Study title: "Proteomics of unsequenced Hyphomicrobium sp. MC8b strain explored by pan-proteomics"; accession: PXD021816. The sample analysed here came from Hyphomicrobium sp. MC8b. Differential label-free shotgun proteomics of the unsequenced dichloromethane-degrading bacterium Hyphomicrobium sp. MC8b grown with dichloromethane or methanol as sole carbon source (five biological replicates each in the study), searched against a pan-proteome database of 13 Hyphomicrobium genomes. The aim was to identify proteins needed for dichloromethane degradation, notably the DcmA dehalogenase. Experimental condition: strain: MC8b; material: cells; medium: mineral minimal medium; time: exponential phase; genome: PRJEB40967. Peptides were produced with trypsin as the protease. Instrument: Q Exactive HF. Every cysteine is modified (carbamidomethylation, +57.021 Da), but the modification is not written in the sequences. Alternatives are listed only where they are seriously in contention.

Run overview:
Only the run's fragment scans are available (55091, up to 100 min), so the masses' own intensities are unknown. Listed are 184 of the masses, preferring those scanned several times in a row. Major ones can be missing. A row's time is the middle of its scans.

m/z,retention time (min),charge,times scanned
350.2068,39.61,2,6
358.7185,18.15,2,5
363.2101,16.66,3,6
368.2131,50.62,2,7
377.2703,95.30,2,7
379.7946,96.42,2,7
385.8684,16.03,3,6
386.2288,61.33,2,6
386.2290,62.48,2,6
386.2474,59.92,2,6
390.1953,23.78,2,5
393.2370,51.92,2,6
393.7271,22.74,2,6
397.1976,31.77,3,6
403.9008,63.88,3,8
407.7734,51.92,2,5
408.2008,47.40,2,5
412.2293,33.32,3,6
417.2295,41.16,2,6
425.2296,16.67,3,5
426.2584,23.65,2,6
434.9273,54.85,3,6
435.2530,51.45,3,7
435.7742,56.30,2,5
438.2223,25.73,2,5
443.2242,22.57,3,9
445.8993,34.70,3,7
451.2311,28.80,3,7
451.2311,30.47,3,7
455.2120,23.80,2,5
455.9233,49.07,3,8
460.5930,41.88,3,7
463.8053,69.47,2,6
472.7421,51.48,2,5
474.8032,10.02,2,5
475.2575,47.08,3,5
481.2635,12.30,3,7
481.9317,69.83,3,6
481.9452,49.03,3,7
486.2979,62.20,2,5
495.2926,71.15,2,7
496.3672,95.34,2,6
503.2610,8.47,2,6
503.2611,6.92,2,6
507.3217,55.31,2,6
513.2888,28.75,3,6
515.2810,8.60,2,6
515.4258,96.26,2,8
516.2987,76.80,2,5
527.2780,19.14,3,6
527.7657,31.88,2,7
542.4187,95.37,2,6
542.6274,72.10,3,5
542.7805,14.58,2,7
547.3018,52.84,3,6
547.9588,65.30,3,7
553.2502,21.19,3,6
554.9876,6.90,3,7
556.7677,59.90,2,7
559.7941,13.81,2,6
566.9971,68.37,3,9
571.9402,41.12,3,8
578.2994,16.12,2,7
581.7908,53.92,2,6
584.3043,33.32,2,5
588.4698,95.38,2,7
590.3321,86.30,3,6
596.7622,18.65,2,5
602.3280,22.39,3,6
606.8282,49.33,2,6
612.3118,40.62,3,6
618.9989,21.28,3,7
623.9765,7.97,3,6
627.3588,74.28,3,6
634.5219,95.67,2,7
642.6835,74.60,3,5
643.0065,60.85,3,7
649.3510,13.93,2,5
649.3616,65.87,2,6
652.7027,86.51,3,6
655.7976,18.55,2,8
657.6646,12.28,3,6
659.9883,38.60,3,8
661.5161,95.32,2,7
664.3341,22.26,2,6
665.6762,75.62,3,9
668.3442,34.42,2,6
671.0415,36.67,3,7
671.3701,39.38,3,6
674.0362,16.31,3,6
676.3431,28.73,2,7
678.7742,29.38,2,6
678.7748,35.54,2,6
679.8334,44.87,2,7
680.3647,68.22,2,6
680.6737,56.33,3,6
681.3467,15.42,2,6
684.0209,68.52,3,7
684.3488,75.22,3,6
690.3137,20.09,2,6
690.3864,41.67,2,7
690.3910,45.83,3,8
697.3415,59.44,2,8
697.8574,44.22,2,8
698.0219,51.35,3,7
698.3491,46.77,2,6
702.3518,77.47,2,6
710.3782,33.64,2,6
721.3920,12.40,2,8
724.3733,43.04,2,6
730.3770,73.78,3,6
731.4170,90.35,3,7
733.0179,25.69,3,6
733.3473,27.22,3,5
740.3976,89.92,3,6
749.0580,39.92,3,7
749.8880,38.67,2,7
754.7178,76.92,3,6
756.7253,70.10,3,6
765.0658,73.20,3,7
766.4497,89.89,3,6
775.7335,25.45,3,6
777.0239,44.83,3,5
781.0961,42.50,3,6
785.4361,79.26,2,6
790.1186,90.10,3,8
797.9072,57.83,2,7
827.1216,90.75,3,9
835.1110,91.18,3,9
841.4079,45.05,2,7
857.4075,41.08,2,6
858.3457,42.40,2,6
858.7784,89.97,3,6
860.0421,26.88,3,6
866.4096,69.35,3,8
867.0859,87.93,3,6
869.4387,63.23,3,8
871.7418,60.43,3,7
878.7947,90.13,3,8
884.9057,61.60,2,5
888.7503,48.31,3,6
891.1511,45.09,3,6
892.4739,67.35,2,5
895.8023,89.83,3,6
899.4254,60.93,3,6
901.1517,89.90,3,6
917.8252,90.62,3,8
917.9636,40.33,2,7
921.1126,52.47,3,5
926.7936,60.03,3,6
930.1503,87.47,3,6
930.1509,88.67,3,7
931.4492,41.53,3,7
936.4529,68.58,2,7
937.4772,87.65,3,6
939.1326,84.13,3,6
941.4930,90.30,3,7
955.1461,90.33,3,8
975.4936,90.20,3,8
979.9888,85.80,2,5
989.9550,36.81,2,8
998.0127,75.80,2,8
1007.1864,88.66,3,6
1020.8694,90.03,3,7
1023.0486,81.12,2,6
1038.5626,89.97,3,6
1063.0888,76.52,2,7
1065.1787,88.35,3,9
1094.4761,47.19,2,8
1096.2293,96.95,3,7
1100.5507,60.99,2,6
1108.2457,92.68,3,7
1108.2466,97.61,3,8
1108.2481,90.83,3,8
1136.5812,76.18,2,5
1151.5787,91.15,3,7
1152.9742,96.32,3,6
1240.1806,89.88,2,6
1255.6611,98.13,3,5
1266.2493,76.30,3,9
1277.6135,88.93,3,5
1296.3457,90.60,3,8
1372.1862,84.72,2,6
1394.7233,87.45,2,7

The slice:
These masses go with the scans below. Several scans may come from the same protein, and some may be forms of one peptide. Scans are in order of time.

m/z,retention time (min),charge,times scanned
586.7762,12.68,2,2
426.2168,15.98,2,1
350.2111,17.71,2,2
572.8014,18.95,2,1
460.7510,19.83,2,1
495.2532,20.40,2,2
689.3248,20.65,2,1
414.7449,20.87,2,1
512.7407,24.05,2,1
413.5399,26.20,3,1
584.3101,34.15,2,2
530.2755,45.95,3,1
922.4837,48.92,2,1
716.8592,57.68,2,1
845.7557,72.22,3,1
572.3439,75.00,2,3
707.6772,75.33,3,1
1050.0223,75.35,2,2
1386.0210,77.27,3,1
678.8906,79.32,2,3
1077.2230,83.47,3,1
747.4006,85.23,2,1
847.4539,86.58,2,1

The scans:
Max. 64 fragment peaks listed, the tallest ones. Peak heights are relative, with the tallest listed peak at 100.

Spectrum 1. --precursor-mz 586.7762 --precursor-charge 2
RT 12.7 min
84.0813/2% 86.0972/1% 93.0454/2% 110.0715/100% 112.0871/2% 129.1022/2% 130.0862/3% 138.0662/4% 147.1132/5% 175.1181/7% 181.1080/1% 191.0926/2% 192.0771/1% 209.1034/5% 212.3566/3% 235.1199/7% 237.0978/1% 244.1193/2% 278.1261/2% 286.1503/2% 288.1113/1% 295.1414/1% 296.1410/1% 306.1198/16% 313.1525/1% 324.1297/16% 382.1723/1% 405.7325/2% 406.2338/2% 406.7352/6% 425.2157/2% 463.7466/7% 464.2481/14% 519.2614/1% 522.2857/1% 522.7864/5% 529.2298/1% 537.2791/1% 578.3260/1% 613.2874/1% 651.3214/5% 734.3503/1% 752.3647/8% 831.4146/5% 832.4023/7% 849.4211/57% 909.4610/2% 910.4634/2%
Explained peaks: H immonium 110.0715, R-17 immonium 112.0871, y1 175.1181, internal-AH-28 181.1080, internal-AH 209.1034, internal-HP 235.1199, y2-17 286.1503, internal-PTN-18 295.1414, b3-18 306.1198, internal-PTN 313.1525, b3 324.1297, y7^2 425.2157, y4-18 519.2614, y4 537.2791, y5 651.3214, y6-18 734.3503, y6 752.3647, y7-18 831.4146, y7-17 832.4023, y7 849.4211
Proposed peptides:
1. DAHPTNSFQR (99%)

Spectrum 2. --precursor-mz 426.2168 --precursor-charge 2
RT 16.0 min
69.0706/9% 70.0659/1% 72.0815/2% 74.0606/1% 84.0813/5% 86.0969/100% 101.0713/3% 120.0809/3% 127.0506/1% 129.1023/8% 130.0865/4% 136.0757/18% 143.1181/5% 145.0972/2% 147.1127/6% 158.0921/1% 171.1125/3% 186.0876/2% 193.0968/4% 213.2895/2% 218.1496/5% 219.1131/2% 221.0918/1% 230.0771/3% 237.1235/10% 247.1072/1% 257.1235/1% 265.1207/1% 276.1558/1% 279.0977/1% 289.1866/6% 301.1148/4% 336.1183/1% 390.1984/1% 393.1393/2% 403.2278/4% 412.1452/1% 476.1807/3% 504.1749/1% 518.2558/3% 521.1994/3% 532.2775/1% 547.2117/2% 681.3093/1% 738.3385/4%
Explained peaks: K-17 immonium 84.0813, L/I immonium 86.0969, y1-18 129.1023, y1-17 130.0865, Y immonium 136.0757, a2 143.1181, y1 147.1127, internal-NA-28 158.0921, b2 171.1125, internal-NA 186.0876, internal-GY-28 193.0968, y2 218.1496, internal-GY 221.0918, internal-DN 230.0771, internal-NAA 257.1235, internal-YD 279.0977, y3 289.1866, internal-DNA 301.1148, internal-GYD 336.1183, internal-YDN 393.1393, y4 403.2278, y5 518.2558, y7 738.3385
Proposed peptides:
1. IGYDNAAK (99%)

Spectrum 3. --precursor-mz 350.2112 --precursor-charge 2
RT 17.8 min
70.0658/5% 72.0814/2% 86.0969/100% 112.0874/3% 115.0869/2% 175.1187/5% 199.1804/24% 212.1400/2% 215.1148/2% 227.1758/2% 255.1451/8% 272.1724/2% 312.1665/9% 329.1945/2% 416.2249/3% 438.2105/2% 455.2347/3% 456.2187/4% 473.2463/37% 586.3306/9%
Explained peaks: P immonium 70.0658, L/I immonium 86.0969, R-17 immonium 112.0874, y1 175.1187, a2 199.1804, b2 227.1758, y2-17 255.1451, y2 272.1724, y3-17 312.1665, y3 329.1945, y4 416.2249, y5-18 455.2347, y5-17 456.2187, y5 473.2463, y6 586.3306
Proposed peptides:
1. LLGSGPR (99%)

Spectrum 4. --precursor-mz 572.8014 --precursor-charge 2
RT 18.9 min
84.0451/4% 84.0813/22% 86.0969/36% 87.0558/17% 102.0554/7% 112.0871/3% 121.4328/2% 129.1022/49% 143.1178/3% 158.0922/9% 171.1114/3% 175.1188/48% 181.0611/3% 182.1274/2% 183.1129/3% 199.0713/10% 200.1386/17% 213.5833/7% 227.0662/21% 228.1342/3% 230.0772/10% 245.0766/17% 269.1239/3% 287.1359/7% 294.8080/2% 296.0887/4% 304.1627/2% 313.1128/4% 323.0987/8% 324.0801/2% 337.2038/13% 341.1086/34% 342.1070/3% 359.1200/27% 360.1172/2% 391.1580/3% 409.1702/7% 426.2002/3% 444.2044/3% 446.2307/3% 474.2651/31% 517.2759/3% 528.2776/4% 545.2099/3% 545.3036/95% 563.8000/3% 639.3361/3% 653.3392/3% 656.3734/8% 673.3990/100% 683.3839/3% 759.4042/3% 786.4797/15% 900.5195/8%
Explained peaks: E-18 immonium 84.0451, K-17 immonium 84.0813, L/I immonium 86.0969, N immonium 87.0558, a1 102.0554, R-17 immonium 112.0871, internal-GL-28 143.1178, y1-17 158.0922, internal-GL 171.1114, y1 175.1188, internal-KA 200.1386, b2-18 227.0662, internal-NI 228.1342, internal-DN 230.0772, b2 245.0766, y2-17 287.1359, y2 304.1627, y6^2 337.2038, b3-18 341.1086, b3 359.1200, y4 474.2651, y5-17 528.2776, y5 545.3036, precursor-18^2 563.8000, y6-17 656.3734, y6 673.3990, y7 786.4797, y8 900.5195
Proposed peptides:
1. EDNIKAGLER (99%)

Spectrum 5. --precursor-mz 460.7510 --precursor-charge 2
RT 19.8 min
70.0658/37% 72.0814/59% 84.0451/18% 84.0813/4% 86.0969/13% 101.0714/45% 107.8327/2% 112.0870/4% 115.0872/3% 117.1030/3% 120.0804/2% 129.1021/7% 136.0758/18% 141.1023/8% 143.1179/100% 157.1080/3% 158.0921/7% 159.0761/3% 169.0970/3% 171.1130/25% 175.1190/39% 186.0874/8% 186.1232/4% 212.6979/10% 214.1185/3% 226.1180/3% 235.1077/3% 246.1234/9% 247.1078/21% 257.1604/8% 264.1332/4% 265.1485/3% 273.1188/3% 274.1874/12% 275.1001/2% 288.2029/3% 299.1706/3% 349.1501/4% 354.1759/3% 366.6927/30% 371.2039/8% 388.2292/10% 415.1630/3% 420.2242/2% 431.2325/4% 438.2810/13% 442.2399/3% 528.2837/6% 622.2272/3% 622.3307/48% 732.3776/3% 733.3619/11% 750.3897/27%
Explained peaks: V immonium 72.0814, Q-17 immonium 84.0451, Q immonium 101.0714, R-17 immonium 112.0870, Y immonium 136.0758, a2 143.1179, y1-18 157.1080, y1-17 158.0921, b2 171.1130, y1 175.1190, internal-AN 186.0874, internal-NV-28 186.1232, internal-NV 214.1185, internal-YA 235.1077, y2-17 257.1604, y2 274.1874, b3 299.1706, internal-YAN 349.1501, y3-17 371.2039, y3 388.2292, y4-17 442.2399, y5 622.3307, y6-17 733.3619, y6 750.3897
Proposed peptides:
1. AVQYANVR (98%)

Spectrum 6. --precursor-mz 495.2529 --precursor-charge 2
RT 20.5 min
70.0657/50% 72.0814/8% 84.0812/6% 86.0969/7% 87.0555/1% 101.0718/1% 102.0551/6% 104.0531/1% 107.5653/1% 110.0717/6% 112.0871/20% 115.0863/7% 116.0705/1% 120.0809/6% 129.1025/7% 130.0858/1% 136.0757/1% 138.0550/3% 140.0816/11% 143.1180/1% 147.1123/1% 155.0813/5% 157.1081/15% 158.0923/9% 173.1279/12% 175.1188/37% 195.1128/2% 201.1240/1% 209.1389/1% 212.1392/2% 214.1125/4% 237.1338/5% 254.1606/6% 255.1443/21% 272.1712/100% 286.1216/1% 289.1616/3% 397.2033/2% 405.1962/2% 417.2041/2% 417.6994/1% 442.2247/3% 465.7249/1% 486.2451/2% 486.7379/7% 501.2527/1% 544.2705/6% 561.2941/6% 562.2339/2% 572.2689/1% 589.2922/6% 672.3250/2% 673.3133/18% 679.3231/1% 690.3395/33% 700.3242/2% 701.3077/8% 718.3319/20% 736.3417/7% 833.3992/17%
Explained peaks: P immonium 70.0657, E immonium 102.0551, M immonium 104.0531, R-17 immonium 112.0871, F immonium 120.0809, internal-PG 155.0813, y1-18 157.1081, y1-17 158.0923, y1 175.1188, b2-17 237.1338, b2 254.1606, y2-17 255.1443, y2 272.1712, internal-PGM 286.1216, y7^2 417.2041, b4 442.2247, precursor-18^2 486.2451, precursor-17^2 486.7379, a5 561.2941, internal-PGMFE 562.2339, b5-17 572.2689, b5 589.2922, y5 679.3231, a6 690.3395, b6-18 700.3242, b6-17 701.3077, b6 718.3319, y6 736.3417, y7 833.3992
Proposed peptides:
1. RPGMFEPR (99%)

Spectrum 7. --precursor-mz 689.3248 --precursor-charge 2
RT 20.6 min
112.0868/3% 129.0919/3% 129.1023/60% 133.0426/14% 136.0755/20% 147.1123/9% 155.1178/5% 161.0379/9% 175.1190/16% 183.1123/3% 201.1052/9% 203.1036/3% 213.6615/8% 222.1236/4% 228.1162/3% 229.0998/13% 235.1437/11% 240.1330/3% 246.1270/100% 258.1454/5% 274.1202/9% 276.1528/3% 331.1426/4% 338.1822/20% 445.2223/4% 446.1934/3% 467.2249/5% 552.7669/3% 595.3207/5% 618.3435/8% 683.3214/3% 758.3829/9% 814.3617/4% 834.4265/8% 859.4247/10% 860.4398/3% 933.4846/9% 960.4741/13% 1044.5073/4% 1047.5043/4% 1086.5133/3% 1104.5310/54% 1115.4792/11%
Explained peaks: R-17 immonium 112.0868, a1 133.0426, Y immonium 136.0755, y1 175.1190, internal-TT 203.1036, internal-KE-18 240.1330, a2 246.1270, internal-KE 258.1454, b2 274.1202, b3 331.1426, y2 338.1822, y3 467.2249, y9^2 552.7669, y4 595.3207, y5 758.3829, y6 859.4247, y7 960.4741, y8 1047.5043, y9-18 1086.5133, y9 1104.5310
Proposed peptides:
1. CIGSTTYKEYR (99%)

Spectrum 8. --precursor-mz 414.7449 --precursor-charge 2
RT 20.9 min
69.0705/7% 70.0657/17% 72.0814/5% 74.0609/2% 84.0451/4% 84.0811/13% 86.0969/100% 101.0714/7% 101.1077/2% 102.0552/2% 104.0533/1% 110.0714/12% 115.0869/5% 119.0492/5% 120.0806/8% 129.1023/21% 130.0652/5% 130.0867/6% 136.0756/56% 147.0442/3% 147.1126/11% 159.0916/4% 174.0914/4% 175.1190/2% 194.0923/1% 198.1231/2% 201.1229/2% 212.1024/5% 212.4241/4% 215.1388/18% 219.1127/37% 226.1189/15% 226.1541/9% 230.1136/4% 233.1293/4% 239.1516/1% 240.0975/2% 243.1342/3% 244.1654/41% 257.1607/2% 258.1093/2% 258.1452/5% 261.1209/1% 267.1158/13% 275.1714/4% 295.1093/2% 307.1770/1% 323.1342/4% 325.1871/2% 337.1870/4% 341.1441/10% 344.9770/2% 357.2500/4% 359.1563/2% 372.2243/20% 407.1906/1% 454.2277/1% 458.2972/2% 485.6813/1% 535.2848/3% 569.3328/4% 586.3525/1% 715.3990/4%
Explained peaks: P immonium 70.0657, T immonium 74.0609, E-18 immonium 84.0451, K-17 immonium 84.0811, L/I immonium 86.0969, Q immonium 101.0714, K immonium 101.1077, E immonium 102.0552, y1-18 129.1023, y1-17 130.0867, y1 147.1126, a2 215.1388, y2-18 226.1541, b2 243.1342, y2 244.1654, internal-EQT-18 341.1441, y3 357.2500, internal-EQT 359.1563, b4-18 454.2277, y4 458.2972, y5-17 569.3328, y5 586.3525, y6 715.3990
Proposed peptides:
1. IEQTLPK (99%)

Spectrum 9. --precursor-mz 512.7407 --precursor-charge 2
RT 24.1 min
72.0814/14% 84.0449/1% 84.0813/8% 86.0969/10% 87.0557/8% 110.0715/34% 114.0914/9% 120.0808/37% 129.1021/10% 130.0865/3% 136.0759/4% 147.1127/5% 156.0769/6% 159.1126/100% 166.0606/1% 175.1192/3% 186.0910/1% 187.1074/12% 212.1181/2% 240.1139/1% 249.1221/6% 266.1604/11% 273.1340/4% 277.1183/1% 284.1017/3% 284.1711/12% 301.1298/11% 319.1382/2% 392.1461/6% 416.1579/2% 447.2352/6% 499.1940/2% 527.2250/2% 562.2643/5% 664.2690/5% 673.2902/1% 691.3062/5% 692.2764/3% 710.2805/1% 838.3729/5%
Explained peaks: V immonium 72.0814, E-18 immonium 84.0449, K-17 immonium 84.0813, H immonium 110.0715, F immonium 120.0808, y1-18 129.1021, y1-17 130.0865, Y immonium 136.0759, y1 147.1127, a2 159.1126, b2 187.1074, internal-FE-28 249.1221, y2-18 266.1604, internal-YH-28 273.1340, internal-FE 277.1183, y2 284.1711, internal-YH 301.1298, internal-FED 392.1461, internal-DYH 416.1579, y3 447.2352, y4 562.2643, y5-18 673.2902, y5 691.3062, y6 838.3729
Proposed peptides:
1. SVFEDYHK (99%)

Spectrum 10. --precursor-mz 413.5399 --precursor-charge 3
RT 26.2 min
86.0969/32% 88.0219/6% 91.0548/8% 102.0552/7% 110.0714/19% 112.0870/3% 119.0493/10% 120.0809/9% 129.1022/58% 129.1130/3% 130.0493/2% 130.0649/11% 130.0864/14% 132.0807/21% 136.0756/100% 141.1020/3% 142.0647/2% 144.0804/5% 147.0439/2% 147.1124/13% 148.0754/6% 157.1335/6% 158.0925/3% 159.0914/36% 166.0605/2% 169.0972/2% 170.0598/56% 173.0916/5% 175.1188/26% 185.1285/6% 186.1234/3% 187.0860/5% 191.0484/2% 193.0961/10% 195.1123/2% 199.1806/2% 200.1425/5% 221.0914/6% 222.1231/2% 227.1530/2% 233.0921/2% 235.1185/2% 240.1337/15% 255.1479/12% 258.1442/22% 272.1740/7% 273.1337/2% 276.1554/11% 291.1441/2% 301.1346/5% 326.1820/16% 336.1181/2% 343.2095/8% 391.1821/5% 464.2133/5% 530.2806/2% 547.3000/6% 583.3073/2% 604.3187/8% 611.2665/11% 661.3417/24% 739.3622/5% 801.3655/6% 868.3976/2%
Explained peaks: L/I immonium 86.0969, E immonium 102.0552, y1-18 129.1022, y1-17 130.0864, Y immonium 136.0756, y1 147.1124, W immonium 159.0914, y2-18 258.1442, a2 272.1740, y2 276.1554, internal-GYD 336.1181, a3 343.2095, y3 391.1821, internal-KGYD 464.2133, y5 611.2665, y6 739.3622, y7 868.3976
Proposed peptides:
1. WLAEKGYDEK (99%)

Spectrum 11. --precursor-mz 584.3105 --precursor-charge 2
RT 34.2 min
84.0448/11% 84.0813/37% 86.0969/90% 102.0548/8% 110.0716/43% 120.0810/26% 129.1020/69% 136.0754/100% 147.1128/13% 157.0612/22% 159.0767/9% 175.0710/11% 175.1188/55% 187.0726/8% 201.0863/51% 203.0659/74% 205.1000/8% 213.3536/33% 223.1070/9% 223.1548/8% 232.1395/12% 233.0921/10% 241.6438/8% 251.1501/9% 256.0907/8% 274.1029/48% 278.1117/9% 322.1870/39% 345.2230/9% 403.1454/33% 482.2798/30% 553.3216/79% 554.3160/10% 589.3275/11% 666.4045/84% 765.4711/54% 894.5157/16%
Explained peaks: E-18 immonium 84.0448, L/I immonium 86.0969, E immonium 102.0548, H immonium 110.0716, internal-DA-28 159.0767, a2 175.0710, y1 175.1188, internal-DA 187.0726, internal-AE 201.0863, b2 203.0659, internal-HI-28 223.1548, y2 232.1395, internal-HI 251.1501, b3-18 256.0907, b3 274.1029, internal-IAH 322.1870, y3 345.2230, b4 403.1454, y4 482.2798, y5 553.3216, y6 666.4045, y7 765.4711, y8 894.5157
Proposed peptides:
1. SDAEVIAHIGR (99%)

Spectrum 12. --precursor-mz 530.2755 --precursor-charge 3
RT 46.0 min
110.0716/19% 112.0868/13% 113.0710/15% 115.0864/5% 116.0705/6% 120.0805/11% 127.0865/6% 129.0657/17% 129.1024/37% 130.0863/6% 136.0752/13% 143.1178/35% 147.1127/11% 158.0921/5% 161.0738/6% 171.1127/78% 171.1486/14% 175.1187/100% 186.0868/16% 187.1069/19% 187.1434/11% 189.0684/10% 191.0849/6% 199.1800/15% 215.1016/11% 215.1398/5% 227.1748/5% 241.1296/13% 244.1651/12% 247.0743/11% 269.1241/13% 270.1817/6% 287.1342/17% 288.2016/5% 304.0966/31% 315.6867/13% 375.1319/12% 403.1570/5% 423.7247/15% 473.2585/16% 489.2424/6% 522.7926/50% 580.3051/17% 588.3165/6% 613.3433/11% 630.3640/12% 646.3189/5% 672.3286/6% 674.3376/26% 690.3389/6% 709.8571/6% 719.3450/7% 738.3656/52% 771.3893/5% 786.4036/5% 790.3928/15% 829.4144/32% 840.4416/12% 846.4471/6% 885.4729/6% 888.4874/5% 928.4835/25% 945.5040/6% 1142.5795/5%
Explained peaks: R-17 immonium 112.0868, internal-GA 129.0657, a2 143.1178, y1-17 158.0921, internal-GM-28 161.0738, b2 171.1127, y1 175.1187, internal-GAG 186.0868, internal-VS 187.1069, internal-GM 189.0684, internal-DV 215.1016, internal-MD 247.0743, internal-GMD 304.0966, y5^2 315.6867, internal-AGMD 375.1319, y7^2 423.7247, y8^2 473.2585, y9^2 522.7926, y10^2 580.3051, y5-17 613.3433, y5 630.3640, y12^2 674.3376, y13^2 709.8571, y14^2 738.3656, y7-17 829.4144, y7 846.4471, y8-17 928.4835, y8 945.5040, y10-17 1142.5795
Proposed peptides:
1. LGAGMDVVSEGELRR (99%)

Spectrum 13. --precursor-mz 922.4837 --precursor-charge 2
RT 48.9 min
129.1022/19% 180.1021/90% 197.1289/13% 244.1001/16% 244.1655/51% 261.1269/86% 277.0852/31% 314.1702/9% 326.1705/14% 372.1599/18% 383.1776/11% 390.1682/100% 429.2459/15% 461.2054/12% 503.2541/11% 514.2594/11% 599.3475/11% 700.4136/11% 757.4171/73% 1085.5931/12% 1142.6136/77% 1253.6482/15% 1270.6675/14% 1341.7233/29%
Explained peaks: y1-18 129.1022, b2-64 197.1289, y2 244.1655, b2 261.1269, internal-M[+15.9949]E 277.0852, internal-ELA 314.1702, b3-64 326.1705, b3-18 372.1599, b3 390.1682, y4 429.2459, internal-M[+15.9949]ELA 461.2054, b4 503.2541, y6 599.3475, y8 757.4171, y12 1085.5931, y13 1142.6136, y14-17 1253.6482, y14 1270.6675, y15 1341.7233
Proposed peptides:
1. LM[+15.9949]ELAQGGTAVGTGLNAPK (99%)

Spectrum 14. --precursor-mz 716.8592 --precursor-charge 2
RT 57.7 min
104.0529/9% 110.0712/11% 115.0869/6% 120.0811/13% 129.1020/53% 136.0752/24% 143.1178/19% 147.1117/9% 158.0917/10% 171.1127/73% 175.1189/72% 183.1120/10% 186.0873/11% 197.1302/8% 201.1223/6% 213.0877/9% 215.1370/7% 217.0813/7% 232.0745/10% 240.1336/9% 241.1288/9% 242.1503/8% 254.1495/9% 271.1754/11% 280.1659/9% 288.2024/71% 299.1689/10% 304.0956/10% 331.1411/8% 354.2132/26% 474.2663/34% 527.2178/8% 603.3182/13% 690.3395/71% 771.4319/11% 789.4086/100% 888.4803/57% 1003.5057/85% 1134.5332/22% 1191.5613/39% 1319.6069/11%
Against scan 12, this peptide measures about 156.10 Da lighter. Shared peaks include scan 12's b2 and y1. Shifted by that mass: scan 12's y5 to 474.2663 (y4 here), y7 to 690.3395 (y6 here), y8 to 789.4086 (y7 here).
Explained peaks: M immonium 104.0529, a2 143.1178, y1-17 158.0917, b2 171.1127, y1 175.1189, internal-GAG 186.0873, internal-SE 217.0813, b3 242.1503, y2-17 271.1754, y2 288.2024, b4 299.1689, internal-GMD 304.0956, y4 474.2663, b6-18 527.2178, y5 603.3182, y6 690.3395, y7 789.4086, y8 888.4803, y9 1003.5057, y10 1134.5332, y11 1191.5613, y13 1319.6069
Proposed peptides:
1. LGAGMDVVSEGELR (99%)

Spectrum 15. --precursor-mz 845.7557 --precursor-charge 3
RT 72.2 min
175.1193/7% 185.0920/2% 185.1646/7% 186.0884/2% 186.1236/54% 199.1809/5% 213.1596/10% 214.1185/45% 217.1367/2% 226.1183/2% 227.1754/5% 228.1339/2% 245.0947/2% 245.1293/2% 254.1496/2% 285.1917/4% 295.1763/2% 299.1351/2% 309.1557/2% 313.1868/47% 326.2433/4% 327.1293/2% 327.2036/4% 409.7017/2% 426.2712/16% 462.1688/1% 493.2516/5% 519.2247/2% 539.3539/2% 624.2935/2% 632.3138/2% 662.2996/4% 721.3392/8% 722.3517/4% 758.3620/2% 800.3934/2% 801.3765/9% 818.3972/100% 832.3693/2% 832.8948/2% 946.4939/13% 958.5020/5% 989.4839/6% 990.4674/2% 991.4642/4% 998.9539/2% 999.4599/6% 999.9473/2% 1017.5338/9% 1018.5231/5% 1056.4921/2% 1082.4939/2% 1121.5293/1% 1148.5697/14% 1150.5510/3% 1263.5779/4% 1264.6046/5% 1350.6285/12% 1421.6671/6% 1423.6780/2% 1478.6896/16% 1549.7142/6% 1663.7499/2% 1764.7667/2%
Explained peaks: y1 175.1193, internal-VL-28 185.1646, internal-NA 186.0884, a2 186.1236, internal-LI-28 199.1809, internal-VL 213.1596, b2 214.1185, internal-IM-28 217.1367, internal-LI 227.1754, internal-IM 245.1293, a3 285.1917, b3-18 295.1763, b3 313.1868, internal-VLI 326.2433, y7^2 409.7017, b4 426.2712, y4 493.2516, b5 539.3539, y5 624.2935, y6 721.3392, y7-17 801.3765, y7 818.3972, y8 946.4939, y19^2 998.9539, y9 1017.5338, y10 1148.5697, y12 1350.6285, y13 1421.6671, y14 1478.6896, y15 1549.7142, y16 1663.7499
Proposed peptides:
1. NVVLIMTTNAGASDMAKPPMGFNR (99%)

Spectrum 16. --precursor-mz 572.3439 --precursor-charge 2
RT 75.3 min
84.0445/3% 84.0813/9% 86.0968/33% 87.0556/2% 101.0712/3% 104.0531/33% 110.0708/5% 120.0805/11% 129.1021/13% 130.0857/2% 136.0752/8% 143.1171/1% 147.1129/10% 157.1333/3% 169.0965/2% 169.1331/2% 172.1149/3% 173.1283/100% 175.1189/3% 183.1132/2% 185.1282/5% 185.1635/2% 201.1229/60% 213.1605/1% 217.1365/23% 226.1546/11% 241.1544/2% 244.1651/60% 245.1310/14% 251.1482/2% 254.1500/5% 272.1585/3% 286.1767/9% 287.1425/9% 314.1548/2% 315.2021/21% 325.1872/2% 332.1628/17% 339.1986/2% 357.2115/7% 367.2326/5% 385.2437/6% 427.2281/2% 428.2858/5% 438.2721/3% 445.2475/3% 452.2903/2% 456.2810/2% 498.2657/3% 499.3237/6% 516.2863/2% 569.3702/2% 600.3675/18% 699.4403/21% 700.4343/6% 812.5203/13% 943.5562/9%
Explained peaks: K-17 immonium 84.0813, L/I immonium 86.0968, M immonium 104.0531, y1-18 129.1021, y1-17 130.0857, y1 147.1129, internal-AL-28 157.1333, internal-AP 169.0965, a2 173.1283, b2-18 183.1132, internal-AL 185.1282, internal-LV-28 185.1635, b2 201.1229, internal-LV 213.1605, internal-LM-28 217.1365, y2-18 226.1546, y2 244.1651, internal-LM 245.1310, internal-VTA-18 254.1500, internal-VTA 272.1585, internal-TAL 286.1767, b3-18 314.1548, y3 315.2021, b3 332.1628, internal-TALA 357.2115, internal-LVTA 385.2437, y4 428.2858, b4 445.2475, y5 499.3237, y6 600.3675, y7 699.4403, y8 812.5203, y9 943.5562
Proposed peptides:
1. SLMLVTALAPK (99%)

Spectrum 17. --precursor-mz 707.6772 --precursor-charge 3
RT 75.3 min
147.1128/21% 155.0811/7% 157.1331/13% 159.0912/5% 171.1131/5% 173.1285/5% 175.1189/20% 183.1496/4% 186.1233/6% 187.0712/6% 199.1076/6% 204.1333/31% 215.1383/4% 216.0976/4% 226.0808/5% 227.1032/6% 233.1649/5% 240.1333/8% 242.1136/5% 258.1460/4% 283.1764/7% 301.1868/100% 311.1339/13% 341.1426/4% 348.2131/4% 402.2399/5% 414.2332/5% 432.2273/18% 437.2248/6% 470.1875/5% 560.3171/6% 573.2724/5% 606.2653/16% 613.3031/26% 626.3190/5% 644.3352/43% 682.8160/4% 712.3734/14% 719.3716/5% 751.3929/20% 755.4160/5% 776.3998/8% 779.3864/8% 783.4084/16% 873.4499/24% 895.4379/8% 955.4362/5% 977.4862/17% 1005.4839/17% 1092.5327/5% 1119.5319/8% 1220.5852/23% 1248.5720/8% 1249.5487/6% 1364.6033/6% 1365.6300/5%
Explained peaks: y1 147.1128, internal-PG 155.0811, internal-GL 171.1131, y2-18 186.1233, internal-GE 187.0712, internal-EP-28 199.1076, y2 204.1333, internal-EP 227.1032, b3-18 240.1333, internal-PGS 242.1136, b3 258.1460, y3-18 283.1764, y3 301.1868, internal-NEP 341.1426, y4 432.2273, y9^2 437.2248, internal-PGSSIM 573.2724, b7-18 626.3190, b7 644.3352, y13^2 682.8160, y7 719.3716, y8 776.3998, y9 873.4499, a10 977.4862, b10 1005.4839, b11 1119.5319, a12 1220.5852, b12 1248.5720, y12-18 1249.5487, y13 1364.6033
Proposed peptides:
1. SGLGELSLPENEPGSSIMPGK with a sodium ion in place of a proton (+21.982 Da) (unlocalised) (90%)

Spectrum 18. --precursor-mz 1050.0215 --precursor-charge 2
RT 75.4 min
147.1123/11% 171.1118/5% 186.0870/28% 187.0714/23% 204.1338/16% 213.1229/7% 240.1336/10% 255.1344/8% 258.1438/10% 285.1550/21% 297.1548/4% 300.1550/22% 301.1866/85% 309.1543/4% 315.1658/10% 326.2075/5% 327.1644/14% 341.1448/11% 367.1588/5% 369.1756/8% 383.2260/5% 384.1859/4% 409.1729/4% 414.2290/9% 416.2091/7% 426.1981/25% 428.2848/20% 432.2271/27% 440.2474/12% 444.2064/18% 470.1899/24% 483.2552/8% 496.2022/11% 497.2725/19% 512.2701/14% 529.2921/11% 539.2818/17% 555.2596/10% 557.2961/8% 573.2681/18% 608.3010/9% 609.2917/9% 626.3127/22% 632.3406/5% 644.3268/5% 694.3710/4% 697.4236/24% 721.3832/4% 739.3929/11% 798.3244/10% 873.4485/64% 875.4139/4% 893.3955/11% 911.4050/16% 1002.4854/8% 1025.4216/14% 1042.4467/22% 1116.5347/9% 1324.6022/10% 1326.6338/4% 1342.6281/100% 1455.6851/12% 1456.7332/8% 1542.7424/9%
Relative to scan 17, this peptide measures about 21.98 Da lighter. Recurring here: that scan's b3, b7, y1, y2, y3, y4 and y9. Shifted by that mass: scan 17's y13 to 1342.6281.
Explained peaks: y1 147.1123, internal-GL 171.1118, internal-GE 187.0714, y2 204.1338, b3-18 240.1336, b3 258.1438, b4-18 297.1548, internal-LGE 300.1550, y3 301.1866, b4 315.1658, internal-PEN 341.1448, b5-18 426.1981, y4 432.2271, b5 444.2064, internal-PENE 470.1899, b6-18 539.2818, b6 557.2961, internal-PGSSIM 573.2681, b7-18 626.3127, y6 632.3406, b7 644.3268, b8-18 739.3929, y9 873.4485, y10 1002.4854, y11 1116.5347, y13 1342.6281, y15 1542.7424
Proposed peptides:
1. SGLGELSLPENEPGSSIMPGK (99%)

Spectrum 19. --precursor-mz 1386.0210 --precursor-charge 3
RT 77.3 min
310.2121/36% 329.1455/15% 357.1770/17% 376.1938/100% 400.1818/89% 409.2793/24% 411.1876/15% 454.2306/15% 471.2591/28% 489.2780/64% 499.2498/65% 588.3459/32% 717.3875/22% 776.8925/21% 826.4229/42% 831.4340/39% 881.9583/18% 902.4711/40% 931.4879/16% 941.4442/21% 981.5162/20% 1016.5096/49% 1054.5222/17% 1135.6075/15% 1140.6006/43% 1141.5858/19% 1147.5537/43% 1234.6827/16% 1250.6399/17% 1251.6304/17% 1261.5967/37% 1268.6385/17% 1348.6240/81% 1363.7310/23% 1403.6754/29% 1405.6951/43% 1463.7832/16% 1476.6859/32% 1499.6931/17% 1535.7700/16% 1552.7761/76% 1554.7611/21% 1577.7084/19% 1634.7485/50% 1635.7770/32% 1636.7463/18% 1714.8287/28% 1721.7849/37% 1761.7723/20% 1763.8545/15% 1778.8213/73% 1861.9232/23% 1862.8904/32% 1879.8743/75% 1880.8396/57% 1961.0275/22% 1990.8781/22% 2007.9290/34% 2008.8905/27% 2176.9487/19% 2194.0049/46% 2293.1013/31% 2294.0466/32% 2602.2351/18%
Explained peaks: internal-PLV 310.2121, internal-AQE 329.1455, internal-QEV 357.1770, y3 376.1938, b4 400.1818, internal-PLVV 409.2793, a5 471.2591, y4 489.2780, b5 499.2498, y5 588.3459, y6 717.3875, y7 831.4340, y8 902.4711, b18^2 981.5162, y9 1016.5096, y10 1147.5537, b12-18 1251.6304, y11 1261.5967, y12 1348.6240, y13 1476.6859, b14-18 1535.7700, y15 1634.7485, y16 1721.7849, y17-17 1761.7723, y32-17^2 1763.8545, y17 1778.8213, y18 1879.8743, y19-17 1990.8781, y19 2007.9290, y20-17 2176.9487, y20 2194.0049, y24 2602.2351
Proposed peptides:
1. AAQEVIEGKLDDHFPLVVWQTGSGTQSNMNANEVISNR isolated at M+1 (98%)

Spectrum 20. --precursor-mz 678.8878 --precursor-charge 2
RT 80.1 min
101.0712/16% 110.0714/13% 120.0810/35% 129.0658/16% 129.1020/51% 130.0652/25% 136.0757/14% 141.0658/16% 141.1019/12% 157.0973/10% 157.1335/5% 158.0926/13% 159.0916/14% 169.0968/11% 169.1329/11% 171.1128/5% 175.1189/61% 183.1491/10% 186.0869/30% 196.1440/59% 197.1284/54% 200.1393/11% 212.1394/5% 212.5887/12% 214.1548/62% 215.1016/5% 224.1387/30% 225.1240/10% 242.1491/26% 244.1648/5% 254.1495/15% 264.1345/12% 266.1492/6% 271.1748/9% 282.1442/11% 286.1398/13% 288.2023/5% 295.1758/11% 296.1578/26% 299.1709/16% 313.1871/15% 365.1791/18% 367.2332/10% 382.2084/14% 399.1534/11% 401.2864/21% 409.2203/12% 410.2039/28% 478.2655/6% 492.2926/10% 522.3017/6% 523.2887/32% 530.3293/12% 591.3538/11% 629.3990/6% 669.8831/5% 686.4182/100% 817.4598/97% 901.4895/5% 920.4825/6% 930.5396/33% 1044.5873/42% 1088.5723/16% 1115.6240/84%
Explained peaks: a1 101.0712, internal-GV-28 129.1020, internal-GV 157.0973, y1-17 158.0926, y1 175.1189, internal-AN 186.0869, a2 214.1548, b2-18 224.1387, b2-17 225.1240, b2 242.1491, y2-17 271.1748, internal-GVE 286.1398, y2 288.2023, b3-18 295.1758, b3-17 296.1578, internal-LAN 299.1709, b3 313.1871, y3 401.2864, b4-18 409.2203, b4-17 410.2039, b5-18 522.3017, b5-17 523.2887, y4 530.3293, y5 629.3990, precursor-18^2 669.8831, y6 686.4182, y7 817.4598, y8 930.5396, y9 1044.5873, y10 1115.6240
Proposed peptides:
1. QLANLMGVELLR (99%)

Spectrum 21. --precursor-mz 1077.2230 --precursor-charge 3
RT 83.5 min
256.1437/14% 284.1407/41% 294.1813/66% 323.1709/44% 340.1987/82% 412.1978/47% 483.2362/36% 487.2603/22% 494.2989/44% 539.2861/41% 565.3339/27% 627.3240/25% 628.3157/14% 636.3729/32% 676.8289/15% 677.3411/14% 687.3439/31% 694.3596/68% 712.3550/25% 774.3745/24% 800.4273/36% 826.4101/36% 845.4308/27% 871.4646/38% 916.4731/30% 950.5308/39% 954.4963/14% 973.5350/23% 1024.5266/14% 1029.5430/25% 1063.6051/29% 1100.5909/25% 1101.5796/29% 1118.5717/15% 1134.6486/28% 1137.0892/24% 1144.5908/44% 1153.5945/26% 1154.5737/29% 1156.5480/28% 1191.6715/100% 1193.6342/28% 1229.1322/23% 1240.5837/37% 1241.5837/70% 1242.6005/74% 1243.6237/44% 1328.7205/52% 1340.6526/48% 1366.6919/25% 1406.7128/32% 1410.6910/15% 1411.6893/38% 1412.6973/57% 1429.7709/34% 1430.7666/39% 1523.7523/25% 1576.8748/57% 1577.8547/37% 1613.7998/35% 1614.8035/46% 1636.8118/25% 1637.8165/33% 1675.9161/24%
Explained peaks: none
Proposed peptides: no reliable match

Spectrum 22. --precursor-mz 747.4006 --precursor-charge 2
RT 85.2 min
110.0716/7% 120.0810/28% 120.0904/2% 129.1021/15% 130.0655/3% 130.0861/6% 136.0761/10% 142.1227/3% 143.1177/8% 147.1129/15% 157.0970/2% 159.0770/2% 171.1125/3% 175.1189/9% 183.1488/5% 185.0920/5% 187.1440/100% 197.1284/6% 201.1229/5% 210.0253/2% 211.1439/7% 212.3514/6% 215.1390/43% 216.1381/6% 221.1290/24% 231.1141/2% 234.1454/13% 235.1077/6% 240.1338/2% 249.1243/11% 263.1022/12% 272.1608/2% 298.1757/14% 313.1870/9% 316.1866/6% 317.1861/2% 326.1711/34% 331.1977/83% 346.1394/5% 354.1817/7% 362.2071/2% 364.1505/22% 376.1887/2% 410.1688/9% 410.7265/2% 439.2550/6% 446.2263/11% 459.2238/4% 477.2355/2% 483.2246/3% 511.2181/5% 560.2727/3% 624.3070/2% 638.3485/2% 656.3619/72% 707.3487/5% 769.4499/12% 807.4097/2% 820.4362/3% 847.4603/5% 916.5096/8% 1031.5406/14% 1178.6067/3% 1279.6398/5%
Explained peaks: F immonium 120.0810, y1-18 129.1021, y1-17 130.0861, y1 147.1129, internal-PS-28 157.0970, internal-LP-28 183.1488, internal-PS 185.0920, internal-LP 211.1439, a2 215.1390, y2 234.1454, internal-FD-28 235.1077, internal-FD 263.1022, y3-18 313.1870, internal-PLD 326.1711, y3 331.1977, internal-DFL 376.1887, internal-FDF 410.1688, internal-LPLD 439.2550, y4 446.2263, y6-18 638.3485, y6 656.3619, y7 769.4499, y8 916.5096, y9 1031.5406, y10 1178.6067
Proposed peptides:
1. ELAFDFLPLDPSK isolated at M+2 (90%)

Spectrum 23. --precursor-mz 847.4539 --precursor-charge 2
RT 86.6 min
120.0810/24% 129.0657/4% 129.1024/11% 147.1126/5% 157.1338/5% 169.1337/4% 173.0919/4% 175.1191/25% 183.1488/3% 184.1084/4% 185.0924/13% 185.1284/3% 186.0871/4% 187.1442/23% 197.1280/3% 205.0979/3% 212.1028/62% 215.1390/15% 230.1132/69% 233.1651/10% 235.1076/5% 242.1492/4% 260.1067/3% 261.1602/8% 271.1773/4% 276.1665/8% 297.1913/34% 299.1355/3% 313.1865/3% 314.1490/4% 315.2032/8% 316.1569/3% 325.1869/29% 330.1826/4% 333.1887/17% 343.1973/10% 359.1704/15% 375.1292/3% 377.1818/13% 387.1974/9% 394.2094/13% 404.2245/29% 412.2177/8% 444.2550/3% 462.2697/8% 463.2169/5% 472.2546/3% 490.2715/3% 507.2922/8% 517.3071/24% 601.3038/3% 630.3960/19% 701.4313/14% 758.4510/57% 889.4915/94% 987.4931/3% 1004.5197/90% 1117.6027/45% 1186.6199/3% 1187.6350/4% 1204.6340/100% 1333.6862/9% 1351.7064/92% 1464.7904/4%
Explained peaks: F immonium 120.0810, b2 129.0657, internal-AL-28 157.1338, internal-AT 173.0919, y1 175.1191, internal-AL 185.1284, internal-TI-28 187.1442, internal-TI-18 197.1280, b3-18 212.1028, internal-TI 215.1390, b3 230.1132, internal-IF-28 233.1651, internal-GAL 242.1492, internal-IF 261.1602, y2 276.1665, a4 315.2032, b4-18 325.1869, y3 333.1887, b4 343.1973, y4-17 387.1974, y4 404.2245, a5 462.2697, b5-18 472.2546, b5 490.2715, y5 517.3071, y6 630.3960, y7 701.4313, y8 758.4510, y12-18 1186.6199, y12 1204.6340, y13-18 1333.6862, y13 1351.7064, y14 1464.7904
Proposed peptides:
1. GATIFALDM[+15.9949]GALLAGTR (99%)

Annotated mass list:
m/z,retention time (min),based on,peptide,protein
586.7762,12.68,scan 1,DAHPTNSFQR,ATP-dependent Clp protease ATP-binding subunit ClpA (A0A1I7N0T6)
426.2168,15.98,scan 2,IGYDNAAK,fumC
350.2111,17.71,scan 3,LLGSGPR,fumC
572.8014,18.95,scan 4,EDNIKAGLER,a variant or close relative of fumC
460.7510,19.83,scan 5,AVQYANVR,ATP-dependent Clp protease ATP-binding subunit ClpA (A0A1I7N0T6)
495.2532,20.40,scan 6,RPGMFEPR,ATP-dependent Clp protease ATP-binding subunit ClpA (A0A1I7N0T6)
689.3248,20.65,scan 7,CIGSTTYKEYR,ATP-dependent Clp protease ATP-binding subunit ClpA (A0A1I7N0T6)
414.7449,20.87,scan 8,IEQTLPK,fumC
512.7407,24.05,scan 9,SVFEDYHK,ATP-dependent Clp protease ATP-binding subunit ClpA (A0A1I7N0T6)
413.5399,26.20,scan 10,WLAEKGYDEK,ATP-dependent Clp protease ATP-binding subunit ClpA (A0A1I7N0T6)
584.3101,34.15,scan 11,SDAEVIAHIGR,ATP-dependent Clp protease ATP-binding subunit ClpA (A0A1I7N0T6)
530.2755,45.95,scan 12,LGAGMDVVSEGELRR,lysA
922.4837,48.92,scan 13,LM[+15.9949]ELAQGGTAVGTGLNAPK,fumC
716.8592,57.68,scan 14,LGAGMDVVSEGELR,lysA
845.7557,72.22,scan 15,NVVLIMTTNAGASDMAKPPMGFNR,ATP-dependent Clp protease ATP-binding subunit ClpA (A0A1I7N0T6)
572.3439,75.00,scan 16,SLMLVTALAPK,fumC
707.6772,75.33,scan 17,SGLGELSLPENEPGSSIMPGK + a sodium ion in place of a proton (+21.982 Da) (site open),fumC
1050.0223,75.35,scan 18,SGLGELSLPENEPGSSIMPGK,fumC
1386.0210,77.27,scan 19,AAQEVIEGKLDDHFPLVVWQTGSGTQSNMNANEVISNR isolated at M+1,fumC
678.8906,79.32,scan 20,QLANLMGVELLR,ATP-dependent Clp protease ATP-binding subunit ClpA (A0A1I7N0T6)
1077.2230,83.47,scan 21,not assigned,-
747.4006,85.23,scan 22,ELAFDFLPLDPSK isolated at M+2,a variant or close relative of ATP-dependent Clp protease ATP-binding subunit ClpA (A0A1I7N0T6)
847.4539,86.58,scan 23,GATIFALDM[+15.9949]GALLAGTR,ATP-dependent Clp protease ATP-binding subunit ClpA (A0A1I7N0T6)

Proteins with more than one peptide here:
- Scans 1, 5, 6, 7, 9, 10, 11, 15, 20, 22 and 23: 11 peptides of ATP-dependent Clp protease ATP-binding subunit ClpA (SAMN04488557_0959, A0A1I7N0T6, Hyphomicrobium facile) or of its close relatives.
- Scans 2, 3, 4, 8, 13, 16, 17, 18 and 19: 8 peptides of Fumarate hydratase class II (fumC, A0A1I7NPU0, Hyphomicrobium facile) or of its close relatives.
- Scans 12 and 14: 2 peptides of Diaminopimelate decarboxylase (lysA, A0A1I7MTI9, Hyphomicrobium facile). These scans cover residues 74-88 of its 423 residues.